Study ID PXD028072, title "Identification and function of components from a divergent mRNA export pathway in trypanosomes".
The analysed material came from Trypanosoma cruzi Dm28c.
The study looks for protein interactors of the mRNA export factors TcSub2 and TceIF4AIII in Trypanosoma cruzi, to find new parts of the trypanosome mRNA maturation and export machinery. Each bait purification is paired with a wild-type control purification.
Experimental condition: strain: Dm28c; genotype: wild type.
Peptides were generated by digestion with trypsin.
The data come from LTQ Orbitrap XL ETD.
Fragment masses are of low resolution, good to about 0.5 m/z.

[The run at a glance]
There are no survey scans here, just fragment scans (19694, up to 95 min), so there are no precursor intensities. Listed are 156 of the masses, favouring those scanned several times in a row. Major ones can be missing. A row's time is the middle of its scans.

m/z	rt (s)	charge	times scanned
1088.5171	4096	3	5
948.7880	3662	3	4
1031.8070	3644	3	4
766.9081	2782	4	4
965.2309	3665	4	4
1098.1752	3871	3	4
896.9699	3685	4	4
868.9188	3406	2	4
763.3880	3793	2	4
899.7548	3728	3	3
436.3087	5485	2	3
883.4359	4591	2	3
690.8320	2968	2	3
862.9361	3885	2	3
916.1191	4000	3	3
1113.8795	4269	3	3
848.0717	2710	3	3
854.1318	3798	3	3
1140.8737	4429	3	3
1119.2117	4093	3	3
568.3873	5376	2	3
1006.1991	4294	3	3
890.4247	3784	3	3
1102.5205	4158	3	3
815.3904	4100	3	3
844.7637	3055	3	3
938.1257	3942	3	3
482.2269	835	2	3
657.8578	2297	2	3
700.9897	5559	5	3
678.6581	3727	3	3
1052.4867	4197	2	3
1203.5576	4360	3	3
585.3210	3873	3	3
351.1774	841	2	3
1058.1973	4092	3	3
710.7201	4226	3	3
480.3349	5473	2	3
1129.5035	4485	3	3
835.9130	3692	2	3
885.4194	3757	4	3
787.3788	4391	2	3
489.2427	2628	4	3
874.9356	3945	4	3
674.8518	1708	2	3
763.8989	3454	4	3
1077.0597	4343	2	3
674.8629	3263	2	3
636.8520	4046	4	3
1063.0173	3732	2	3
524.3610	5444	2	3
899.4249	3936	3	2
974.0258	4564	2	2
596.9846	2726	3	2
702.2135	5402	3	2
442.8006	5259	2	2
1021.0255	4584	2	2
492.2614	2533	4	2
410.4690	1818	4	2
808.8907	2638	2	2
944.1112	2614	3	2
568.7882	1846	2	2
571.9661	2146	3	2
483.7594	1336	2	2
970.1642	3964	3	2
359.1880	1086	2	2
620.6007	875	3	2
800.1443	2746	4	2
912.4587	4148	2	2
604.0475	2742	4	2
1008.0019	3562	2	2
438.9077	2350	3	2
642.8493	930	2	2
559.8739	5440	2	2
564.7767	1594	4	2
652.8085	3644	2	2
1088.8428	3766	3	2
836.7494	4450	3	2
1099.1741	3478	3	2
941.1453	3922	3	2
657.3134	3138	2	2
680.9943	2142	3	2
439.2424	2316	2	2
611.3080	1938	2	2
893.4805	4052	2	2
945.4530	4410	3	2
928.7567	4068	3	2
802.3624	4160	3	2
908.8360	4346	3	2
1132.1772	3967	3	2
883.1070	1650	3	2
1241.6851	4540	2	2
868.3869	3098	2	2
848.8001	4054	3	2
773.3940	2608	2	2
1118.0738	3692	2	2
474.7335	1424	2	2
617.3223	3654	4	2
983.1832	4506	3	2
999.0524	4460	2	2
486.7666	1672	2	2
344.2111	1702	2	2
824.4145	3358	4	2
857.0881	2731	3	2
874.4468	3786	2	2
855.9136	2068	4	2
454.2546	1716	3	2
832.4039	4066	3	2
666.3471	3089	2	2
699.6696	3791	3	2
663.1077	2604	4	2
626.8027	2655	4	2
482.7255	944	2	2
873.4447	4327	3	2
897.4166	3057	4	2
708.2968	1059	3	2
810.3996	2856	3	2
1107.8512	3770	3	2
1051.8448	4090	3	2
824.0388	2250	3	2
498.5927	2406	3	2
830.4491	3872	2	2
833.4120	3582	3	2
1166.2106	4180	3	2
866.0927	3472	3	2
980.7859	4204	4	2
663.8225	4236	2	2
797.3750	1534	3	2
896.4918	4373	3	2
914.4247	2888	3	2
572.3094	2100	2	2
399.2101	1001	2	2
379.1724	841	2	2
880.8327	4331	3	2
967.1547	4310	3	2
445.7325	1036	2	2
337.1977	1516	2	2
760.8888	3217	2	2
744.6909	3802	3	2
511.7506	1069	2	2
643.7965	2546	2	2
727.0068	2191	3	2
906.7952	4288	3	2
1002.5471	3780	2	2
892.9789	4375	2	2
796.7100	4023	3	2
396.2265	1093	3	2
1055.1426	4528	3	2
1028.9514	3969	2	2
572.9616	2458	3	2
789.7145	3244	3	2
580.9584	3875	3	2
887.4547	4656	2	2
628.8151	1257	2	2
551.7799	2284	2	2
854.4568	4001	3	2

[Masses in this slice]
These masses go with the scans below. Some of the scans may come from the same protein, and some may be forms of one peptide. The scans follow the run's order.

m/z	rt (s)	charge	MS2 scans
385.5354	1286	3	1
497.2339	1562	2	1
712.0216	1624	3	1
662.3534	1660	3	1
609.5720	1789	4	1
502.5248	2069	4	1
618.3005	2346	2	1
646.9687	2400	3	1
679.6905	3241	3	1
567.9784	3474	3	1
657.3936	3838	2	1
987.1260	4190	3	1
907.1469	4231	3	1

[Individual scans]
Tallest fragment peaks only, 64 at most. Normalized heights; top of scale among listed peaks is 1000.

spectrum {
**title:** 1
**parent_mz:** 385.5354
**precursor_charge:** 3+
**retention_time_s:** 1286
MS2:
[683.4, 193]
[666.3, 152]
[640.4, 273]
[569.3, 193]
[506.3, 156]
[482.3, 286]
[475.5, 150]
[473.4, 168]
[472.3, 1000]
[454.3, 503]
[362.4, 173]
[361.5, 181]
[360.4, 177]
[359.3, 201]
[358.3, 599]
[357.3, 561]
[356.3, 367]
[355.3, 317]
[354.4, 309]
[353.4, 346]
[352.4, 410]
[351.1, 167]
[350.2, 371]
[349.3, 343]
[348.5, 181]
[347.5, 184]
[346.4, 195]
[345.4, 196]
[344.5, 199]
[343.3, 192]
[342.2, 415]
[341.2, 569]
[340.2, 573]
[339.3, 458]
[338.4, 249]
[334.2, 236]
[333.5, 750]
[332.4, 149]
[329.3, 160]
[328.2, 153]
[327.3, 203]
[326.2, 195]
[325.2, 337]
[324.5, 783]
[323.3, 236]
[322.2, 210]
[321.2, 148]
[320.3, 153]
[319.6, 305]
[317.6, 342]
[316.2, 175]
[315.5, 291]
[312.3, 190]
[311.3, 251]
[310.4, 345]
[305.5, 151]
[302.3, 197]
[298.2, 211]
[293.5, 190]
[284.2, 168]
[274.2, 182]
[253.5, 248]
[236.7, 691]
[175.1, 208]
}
Identified fragments: y1 at 175.1, y2 at 274.2, y4 at 472.3, b5 at 482.3, b6 at 569.3, b7 at 683.4, y4 iso1 at 473.4
Possible sequences:
- SVHGTSNPTVR 99%

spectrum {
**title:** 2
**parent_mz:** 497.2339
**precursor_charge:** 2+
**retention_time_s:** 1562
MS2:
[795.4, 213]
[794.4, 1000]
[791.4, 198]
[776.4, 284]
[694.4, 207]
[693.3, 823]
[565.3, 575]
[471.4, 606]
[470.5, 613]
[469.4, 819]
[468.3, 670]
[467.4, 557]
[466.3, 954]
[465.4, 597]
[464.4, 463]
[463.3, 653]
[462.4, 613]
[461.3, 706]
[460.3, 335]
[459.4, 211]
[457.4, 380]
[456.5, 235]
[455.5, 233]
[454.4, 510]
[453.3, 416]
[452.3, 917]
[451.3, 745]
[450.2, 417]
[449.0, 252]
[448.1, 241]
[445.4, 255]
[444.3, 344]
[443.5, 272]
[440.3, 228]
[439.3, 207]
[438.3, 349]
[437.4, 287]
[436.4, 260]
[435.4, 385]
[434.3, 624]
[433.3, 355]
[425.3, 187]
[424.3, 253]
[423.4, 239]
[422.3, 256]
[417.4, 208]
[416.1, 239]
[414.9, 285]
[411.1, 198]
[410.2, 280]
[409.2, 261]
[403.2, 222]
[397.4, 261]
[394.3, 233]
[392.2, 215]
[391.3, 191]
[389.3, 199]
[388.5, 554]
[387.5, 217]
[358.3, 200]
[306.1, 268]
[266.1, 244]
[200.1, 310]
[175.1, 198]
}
Identified fragments: y1 at 175.1, y2 at 306.1, y3 at 434.3, y4 at 565.3, y5 at 693.3, y6 at 794.4, b2 at 200.1, y6-18 at 776.4, y5 iso1 at 694.4, y6 iso1 at 795.4
Possible sequences:
- AQTQMQMR 99%

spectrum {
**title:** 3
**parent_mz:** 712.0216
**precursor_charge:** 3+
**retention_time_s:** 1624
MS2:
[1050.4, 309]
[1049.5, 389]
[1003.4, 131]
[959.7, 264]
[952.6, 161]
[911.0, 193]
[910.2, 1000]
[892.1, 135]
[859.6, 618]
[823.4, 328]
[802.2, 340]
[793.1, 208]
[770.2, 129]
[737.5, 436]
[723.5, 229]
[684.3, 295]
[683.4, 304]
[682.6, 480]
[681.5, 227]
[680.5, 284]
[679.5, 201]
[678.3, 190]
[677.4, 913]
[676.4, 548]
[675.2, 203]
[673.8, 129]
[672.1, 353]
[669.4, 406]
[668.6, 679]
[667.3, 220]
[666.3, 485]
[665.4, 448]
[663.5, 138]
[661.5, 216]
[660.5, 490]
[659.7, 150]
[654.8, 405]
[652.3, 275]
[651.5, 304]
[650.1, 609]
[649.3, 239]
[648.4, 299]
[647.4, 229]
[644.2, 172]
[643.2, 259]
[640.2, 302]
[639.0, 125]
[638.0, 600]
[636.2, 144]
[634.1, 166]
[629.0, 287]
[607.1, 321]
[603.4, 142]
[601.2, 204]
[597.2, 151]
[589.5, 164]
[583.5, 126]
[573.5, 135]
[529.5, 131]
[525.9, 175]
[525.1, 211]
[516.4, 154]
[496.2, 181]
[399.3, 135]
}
Identified fragments: y7 at 665.4, y9 at 823.4, y10 at 952.6, y11 at 1049.5, y12^2+ at 589.5, y13^2+ at 638.0, y15^2+ at 737.5, y16^2+ at 802.2, y17^2+ at 859.6, y18^2+ at 910.2, y18^3+ at 607.1, y19^2+ at 959.7, y19^3+ at 640.2, y20^2+ at 1003.4, b6-18 at 643.2, y7-18 or b12-18^2+ at 647.4, y11 iso1 at 1050.4
Possible sequences:
- ESVTDEAKPKPESASTAATSK 99%

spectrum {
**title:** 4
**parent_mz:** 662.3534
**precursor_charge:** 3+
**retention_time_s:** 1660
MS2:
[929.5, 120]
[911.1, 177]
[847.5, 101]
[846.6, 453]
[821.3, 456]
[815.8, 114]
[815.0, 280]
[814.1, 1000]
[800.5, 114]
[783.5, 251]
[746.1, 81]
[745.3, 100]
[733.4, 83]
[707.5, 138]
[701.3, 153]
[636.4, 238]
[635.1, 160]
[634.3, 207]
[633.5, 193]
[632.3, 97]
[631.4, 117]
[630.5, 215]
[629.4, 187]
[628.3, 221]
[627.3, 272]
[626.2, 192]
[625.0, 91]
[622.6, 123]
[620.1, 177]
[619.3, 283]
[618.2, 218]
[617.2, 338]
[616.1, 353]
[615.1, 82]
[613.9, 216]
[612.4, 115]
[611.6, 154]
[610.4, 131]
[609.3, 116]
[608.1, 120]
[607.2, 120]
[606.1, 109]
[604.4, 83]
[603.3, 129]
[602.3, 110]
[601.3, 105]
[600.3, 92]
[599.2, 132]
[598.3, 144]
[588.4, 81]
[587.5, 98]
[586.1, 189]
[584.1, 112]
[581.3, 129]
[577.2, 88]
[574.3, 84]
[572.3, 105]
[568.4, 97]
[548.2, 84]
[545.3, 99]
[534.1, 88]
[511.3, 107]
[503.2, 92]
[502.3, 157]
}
Identified fragments: y4 at 502.3, y5 at 630.5, y6 at 701.3, y7 at 800.5, y8 at 929.5, y11^2+ at 636.4, y14^2+ at 814.1, b15-18^2+ at 846.6, y5 iso1 at 631.4
Possible sequences:
- ETKPEETKLEVAKPEEK 99%

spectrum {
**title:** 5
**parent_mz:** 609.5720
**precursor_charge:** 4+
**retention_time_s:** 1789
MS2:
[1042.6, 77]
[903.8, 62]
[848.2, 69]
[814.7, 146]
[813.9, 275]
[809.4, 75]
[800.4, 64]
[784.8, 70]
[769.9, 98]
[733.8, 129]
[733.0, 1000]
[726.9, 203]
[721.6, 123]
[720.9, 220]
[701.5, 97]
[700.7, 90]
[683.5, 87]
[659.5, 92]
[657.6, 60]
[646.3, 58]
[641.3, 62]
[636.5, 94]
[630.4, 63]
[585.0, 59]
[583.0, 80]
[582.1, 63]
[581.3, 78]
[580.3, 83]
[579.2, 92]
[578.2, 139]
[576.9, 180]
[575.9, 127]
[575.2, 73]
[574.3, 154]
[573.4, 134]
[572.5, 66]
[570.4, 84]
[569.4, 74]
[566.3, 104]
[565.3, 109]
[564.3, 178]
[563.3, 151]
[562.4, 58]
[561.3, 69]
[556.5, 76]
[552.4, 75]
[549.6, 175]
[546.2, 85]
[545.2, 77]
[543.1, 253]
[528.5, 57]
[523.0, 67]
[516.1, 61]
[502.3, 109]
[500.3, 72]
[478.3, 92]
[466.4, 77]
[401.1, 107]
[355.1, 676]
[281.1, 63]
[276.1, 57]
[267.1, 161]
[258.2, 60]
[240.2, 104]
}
Identified fragments: y2 at 276.1, y4 at 502.3, y5 at 630.4, y6 at 701.5, y7 at 800.4, y9 at 1042.6, y11^2+ at 636.5, y14^2+ at 813.9, y14^3+ at 543.1, y19^3+ at 733.0, b2 at 240.2, b4 at 466.4, b7 at 809.4, b10^2+ at 583.0, b14^3+ at 546.2, b16^2+ at 903.8, b19^3+ at 720.9, y2-18 at 258.2, b5-17 at 563.3, y18^3+ or y12^2+ at 700.7
Possible sequences:
- (pyro)-QKPENTKPEETKLEVAKPEEK 99%

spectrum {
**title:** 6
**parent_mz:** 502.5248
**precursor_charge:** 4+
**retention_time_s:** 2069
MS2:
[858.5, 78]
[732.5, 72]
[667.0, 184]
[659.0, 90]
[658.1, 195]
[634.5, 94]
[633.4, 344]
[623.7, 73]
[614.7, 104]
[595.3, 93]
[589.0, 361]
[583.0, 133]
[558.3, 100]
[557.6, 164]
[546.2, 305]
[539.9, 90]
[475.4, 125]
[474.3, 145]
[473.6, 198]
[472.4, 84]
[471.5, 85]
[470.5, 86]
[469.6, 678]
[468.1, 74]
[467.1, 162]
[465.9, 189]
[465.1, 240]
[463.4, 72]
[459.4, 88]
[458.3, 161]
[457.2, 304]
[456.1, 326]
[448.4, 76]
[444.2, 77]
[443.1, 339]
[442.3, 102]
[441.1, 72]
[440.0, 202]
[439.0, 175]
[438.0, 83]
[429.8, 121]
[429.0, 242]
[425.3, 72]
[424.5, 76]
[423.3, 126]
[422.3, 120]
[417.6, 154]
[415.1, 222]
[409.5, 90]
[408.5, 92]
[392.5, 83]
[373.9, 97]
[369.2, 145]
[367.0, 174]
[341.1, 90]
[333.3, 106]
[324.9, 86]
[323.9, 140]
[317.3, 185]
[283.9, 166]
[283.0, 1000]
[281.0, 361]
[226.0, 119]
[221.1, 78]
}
Identified fragments: y3 at 423.3, y5 at 633.4, y7 at 858.5, y12^2+ at 658.1, y15^3+ at 546.2, y16^3+ at 589.0, b10^2+ at 539.9, b12^2+ at 623.7, y11^2+ or b12-18^2+ at 614.7, y5 iso1 at 634.5
Possible sequences:
- DQKPSHSLNAAPKPIFTR 99%

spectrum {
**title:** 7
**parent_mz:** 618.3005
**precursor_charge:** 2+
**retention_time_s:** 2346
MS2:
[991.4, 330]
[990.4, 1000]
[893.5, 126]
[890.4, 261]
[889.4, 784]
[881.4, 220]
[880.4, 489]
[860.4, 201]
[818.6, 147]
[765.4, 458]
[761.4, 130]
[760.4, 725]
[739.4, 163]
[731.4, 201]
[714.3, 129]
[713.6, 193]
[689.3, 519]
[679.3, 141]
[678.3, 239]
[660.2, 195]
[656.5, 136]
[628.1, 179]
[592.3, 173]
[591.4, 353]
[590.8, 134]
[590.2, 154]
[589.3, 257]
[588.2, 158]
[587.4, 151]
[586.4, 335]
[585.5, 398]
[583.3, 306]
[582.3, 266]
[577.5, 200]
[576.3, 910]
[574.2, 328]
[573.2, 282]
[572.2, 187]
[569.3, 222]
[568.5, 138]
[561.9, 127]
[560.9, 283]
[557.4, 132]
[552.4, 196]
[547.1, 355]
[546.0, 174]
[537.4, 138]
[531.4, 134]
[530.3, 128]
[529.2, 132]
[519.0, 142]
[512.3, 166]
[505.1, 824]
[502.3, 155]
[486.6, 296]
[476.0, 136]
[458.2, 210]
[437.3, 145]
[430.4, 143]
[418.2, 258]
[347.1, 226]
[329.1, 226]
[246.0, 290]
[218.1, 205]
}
Identified fragments: y2 at 218.1, y4 at 418.2, y5 at 505.1, y6 at 576.3, y7 at 689.3, y8 at 760.4, y9 at 889.4, y10 at 990.4, b2 at 246.0, b4 at 476.0, b5 at 547.1, b6 at 660.2, b7 at 731.4, b4-18 at 458.2, b5-18 at 529.2, b7-17 at 714.3, b3-18 or y3-18 at 329.1, b3 or y3 at 347.1, y8 iso1 at 761.4, y9 iso1 at 890.4, y10 iso1 at 991.4
Possible sequences:
- NMTEAIASAEAK 99%

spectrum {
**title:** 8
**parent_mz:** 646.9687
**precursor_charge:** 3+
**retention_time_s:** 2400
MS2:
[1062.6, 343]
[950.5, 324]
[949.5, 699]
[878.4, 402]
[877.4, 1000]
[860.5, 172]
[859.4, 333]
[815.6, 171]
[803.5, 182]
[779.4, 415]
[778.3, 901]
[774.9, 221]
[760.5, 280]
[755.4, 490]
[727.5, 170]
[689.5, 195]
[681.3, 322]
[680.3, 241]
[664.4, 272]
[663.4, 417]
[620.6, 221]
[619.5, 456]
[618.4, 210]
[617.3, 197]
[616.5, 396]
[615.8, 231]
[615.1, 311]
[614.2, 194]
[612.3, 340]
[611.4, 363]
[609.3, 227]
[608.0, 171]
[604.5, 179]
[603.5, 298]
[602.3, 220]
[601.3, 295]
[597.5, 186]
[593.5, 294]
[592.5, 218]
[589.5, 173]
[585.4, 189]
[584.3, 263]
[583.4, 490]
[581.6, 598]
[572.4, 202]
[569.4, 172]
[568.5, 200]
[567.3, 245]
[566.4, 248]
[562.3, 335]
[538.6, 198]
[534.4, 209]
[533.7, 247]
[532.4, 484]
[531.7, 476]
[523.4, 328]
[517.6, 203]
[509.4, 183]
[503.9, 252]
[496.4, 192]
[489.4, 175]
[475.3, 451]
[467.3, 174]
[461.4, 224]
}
Identified fragments: y5 at 562.3, y6 at 663.4, y7 at 778.3, y8 at 877.4, b9 at 949.5, b9^2+ at 475.3, b10 at 1062.6, b10^2+ at 531.7, b11^2+ at 581.6, b13^2+ at 689.5, y7 iso1 at 779.4, y8 iso1 at 878.4, b9 iso1 at 950.5
Possible sequences:
- SVKGDEEGFIVDTNDGEK 99%

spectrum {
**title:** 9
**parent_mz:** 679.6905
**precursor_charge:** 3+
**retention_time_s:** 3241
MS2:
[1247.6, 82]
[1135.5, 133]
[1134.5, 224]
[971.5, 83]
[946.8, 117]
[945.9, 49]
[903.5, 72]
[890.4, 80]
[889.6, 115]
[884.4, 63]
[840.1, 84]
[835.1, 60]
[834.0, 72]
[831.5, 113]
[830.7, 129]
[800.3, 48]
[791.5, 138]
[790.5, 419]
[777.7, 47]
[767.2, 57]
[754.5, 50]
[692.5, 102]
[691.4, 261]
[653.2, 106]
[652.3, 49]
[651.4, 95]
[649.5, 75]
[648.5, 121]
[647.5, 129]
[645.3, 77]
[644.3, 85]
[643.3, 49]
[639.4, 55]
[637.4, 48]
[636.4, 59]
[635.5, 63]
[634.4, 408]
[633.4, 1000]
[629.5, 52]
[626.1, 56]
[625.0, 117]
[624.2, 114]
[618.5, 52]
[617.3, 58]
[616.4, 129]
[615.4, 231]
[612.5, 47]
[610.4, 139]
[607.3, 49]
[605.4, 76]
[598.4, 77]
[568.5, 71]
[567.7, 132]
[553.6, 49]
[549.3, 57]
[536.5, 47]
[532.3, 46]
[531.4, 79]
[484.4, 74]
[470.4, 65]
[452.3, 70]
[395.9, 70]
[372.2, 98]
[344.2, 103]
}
Identified fragments: y5 at 531.4, y6 at 691.4, y7 at 790.5, y8 at 903.5, y8^2+ at 452.3, y10^2+ at 598.4, b5 at 484.4, b6 at 612.5, b9 at 971.5, b10 at 1134.5, b10^2+ at 567.7, b11 at 1247.6, b11^2+ at 624.2, b15^2+ at 840.1, b16^2+ at 889.6, b11-18^2+ at 615.4, y6 iso1 at 692.5, y7 iso1 at 791.5, b10 iso1 at 1135.5
Possible sequences:
- AAELVKDDEYIVC(cam)TAVLK 99%

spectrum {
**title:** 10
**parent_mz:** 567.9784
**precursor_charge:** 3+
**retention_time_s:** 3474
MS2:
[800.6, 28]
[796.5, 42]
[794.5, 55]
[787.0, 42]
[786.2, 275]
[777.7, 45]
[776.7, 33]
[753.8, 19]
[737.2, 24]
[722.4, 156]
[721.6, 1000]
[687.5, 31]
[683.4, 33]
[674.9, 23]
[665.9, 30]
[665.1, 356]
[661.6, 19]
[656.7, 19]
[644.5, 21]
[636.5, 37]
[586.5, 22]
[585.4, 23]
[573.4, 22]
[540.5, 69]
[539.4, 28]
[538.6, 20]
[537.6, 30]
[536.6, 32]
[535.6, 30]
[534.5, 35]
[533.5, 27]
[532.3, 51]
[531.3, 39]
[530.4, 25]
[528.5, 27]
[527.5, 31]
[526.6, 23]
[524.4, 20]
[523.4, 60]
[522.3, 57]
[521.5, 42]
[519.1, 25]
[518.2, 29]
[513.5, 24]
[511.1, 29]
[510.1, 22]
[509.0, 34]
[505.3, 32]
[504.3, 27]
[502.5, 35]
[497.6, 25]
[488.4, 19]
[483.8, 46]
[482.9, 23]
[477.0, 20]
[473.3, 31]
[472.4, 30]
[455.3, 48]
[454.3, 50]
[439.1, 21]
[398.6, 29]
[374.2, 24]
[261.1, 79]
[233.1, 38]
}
Identified fragments: y4 at 502.5, y5 at 573.4, y13^2+ at 665.1, y14^2+ at 721.6, y15^2+ at 786.2, b2 at 261.1, b3 at 374.2, a2 at 233.1
Possible sequences:
- MELGNSAAELLANLKK 90%

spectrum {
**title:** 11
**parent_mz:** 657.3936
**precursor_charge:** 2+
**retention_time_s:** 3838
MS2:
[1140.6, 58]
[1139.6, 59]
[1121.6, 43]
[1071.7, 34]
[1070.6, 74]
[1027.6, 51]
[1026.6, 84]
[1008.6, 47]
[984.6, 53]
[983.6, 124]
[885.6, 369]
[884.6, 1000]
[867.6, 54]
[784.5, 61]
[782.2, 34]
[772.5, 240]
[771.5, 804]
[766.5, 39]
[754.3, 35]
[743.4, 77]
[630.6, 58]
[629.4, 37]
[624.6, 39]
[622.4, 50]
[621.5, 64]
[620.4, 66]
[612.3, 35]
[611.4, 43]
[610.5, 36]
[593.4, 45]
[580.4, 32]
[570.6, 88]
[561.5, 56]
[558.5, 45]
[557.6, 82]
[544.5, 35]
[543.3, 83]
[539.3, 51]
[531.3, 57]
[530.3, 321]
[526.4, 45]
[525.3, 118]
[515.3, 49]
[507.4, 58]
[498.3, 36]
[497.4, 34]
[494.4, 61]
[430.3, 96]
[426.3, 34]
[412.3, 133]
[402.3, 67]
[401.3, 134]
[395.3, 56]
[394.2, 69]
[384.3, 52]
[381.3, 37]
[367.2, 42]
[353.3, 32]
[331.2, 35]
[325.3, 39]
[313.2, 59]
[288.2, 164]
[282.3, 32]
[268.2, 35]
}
Identified fragments: y2 at 288.2, y3 at 401.3, y4 at 530.3, y6 at 771.5, y7 at 884.6, y8 at 983.6, y9 at 1070.6, b4 at 331.2, b5 at 430.3, b6 at 543.3, b8 at 784.5, b10 at 1026.6, y3-17 at 384.3, y7-17 at 867.6, y10-18^2+ at 570.6, b4-18 at 313.2, b5-18 at 412.3, b6-18 at 525.3, b8-18 at 766.5, b10-18 at 1008.6, b11-18 at 1121.6, a6 at 515.3, b6-18 iso1 at 526.4, y4 iso1 at 531.3, b6 iso1 at 544.5, y6 iso1 at 772.5, y7 iso1 at 885.6, y8 iso1 at 984.6, b10 iso1 at 1027.6, y9 iso1 at 1071.7
Possible sequences:
- VGSSVLLQELLR 99%

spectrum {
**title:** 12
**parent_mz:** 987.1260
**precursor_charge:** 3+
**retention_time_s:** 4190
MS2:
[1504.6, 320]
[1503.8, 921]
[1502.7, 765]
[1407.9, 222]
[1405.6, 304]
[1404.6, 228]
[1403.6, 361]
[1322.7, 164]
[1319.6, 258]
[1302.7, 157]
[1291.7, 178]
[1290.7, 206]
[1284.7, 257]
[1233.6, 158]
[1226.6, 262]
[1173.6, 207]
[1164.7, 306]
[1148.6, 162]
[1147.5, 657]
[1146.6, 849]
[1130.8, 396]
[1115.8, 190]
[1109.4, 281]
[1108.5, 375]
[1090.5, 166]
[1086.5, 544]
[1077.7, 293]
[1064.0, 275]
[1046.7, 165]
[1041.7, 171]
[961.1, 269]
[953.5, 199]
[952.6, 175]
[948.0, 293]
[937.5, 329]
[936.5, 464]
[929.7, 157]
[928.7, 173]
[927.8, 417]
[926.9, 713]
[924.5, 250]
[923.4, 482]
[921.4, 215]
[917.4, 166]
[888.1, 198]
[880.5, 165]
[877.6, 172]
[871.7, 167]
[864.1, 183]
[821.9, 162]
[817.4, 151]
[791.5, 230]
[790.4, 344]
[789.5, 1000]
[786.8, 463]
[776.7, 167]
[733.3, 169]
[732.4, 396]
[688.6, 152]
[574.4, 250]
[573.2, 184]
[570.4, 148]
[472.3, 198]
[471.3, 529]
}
Identified fragments: y7 at 732.4, y8 at 789.5, y9 at 936.5, y11 at 1146.6, y12 at 1233.6, y18^2+ at 926.9, b5 at 573.2, b10 at 1108.5, b13 at 1405.6, b16^2+ at 864.1, b10-18 at 1090.5, b24-18^2+ or a12 at 1290.7, y7 iso1 at 733.3, y8 iso1 at 790.4, y9 iso1 at 937.5, b10 iso1 at 1109.4, y11 iso1 at 1147.5
Possible sequences:
- DLQTDGADYEPISYASSPLFGPC(cam)ISGAK 90%

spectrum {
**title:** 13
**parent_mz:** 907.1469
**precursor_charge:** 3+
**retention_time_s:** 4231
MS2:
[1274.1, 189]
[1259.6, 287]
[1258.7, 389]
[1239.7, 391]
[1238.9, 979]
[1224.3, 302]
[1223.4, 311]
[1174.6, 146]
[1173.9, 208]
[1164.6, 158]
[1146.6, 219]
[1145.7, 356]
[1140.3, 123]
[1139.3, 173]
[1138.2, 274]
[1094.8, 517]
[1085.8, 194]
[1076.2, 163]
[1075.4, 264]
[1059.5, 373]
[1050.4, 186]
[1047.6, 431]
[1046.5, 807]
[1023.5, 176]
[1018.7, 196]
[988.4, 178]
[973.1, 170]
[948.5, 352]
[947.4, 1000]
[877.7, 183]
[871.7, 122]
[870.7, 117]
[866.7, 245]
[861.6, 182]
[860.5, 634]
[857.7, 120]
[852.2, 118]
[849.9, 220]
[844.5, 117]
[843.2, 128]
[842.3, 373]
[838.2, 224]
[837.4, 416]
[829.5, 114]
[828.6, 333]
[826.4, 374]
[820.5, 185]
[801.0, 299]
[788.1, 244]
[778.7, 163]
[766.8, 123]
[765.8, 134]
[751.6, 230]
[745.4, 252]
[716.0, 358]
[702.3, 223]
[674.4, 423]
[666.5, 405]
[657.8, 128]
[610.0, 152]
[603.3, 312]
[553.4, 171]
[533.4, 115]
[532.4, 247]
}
Identified fragments: y6 at 532.4, y7 at 603.3, y8 at 674.4, y9 at 745.4, y10 at 860.5, y11 at 947.4, y12 at 1046.5, y13 at 1145.7, y21^2+ at 1018.7, y22^2+ at 1075.4, y25^2+ at 1238.9, y25^3+ at 826.4, y26^2+ at 1274.1, b15^2+ at 788.1, b16^2+ at 837.4, b20^2+ at 1023.5, b21^2+ at 1059.5, b22^2+ at 1094.8, b23^2+ at 1138.2, b24^2+ at 1173.9, b25^2+ at 1223.4, b16-18^2+ at 828.6, b24-18^2+ at 1164.6, y14 or b26^2+ at 1258.7, y6 iso1 at 533.4, y10 iso1 at 861.6, y11 iso1 at 948.5, y12 iso1 at 1047.6, y13 iso1 at 1146.6
Possible sequences:
- TAAPTELNDNIHALLVVSDAAASAVAGK 99%

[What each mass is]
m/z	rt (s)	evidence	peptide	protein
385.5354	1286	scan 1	SVHGTSNPTVR	Present in the outer mitochondrial membrane proteome 22 (A0A2V2VX26)
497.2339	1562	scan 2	AQTQMQMR	Present in the outer mitochondrial membrane proteome 22 (A0A2V2VX26)
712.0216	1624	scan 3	ESVTDEAKPKPESASTAATSK	Present in the outer mitochondrial membrane proteome 22 (A0A2V2VX26)
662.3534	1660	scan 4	ETKPEETKLEVAKPEEK	a variant or close relative of Present in the outer mitochondrial membrane proteome 22 (A0A2V2VX26)
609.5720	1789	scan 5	(pyro)-QKPENTKPEETKLEVAKPEEK	a variant or close relative of Present in the outer mitochondrial membrane proteome 22 (A0A2V2VX26)
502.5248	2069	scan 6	DQKPSHSLNAAPKPIFTR	Present in the outer mitochondrial membrane proteome 22 (A0A2V2VX26)
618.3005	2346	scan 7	NMTEAIASAEAK	Present in the outer mitochondrial membrane proteome 22 (A0A2V2VX26)
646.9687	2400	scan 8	SVKGDEEGFIVDTNDGEK	Present in the outer mitochondrial membrane proteome 22 (A0A2V2VX26)
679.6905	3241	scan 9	AAELVKDDEYIVC(cam)TAVLK	Present in the outer mitochondrial membrane proteome 22 (A0A2V2VX26)
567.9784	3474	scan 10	MELGNSAAELLANLKK	Present in the outer mitochondrial membrane proteome 22 (A0A2V2VX26)
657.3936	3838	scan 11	VGSSVLLQELLR	Present in the outer mitochondrial membrane proteome 22 (A0A2V2VX26)
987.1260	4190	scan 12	DLQTDGADYEPISYASSPLFGPC(cam)ISGAK	Present in the outer mitochondrial membrane proteome 22 (A0A2V2VX26)
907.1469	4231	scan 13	TAAPTELNDNIHALLVVSDAAASAVAGK	Present in the outer mitochondrial membrane proteome 22 (A0A2V2VX26)

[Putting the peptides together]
- Scans 1, 2, 3, 4, 5, 6, 7, 8, 9, 10, 11, 12 and 13: 13 peptides of Present in the outer mitochondrial membrane proteome 22 (C3747_223g19, A0A2V2VX26) or of its close relatives.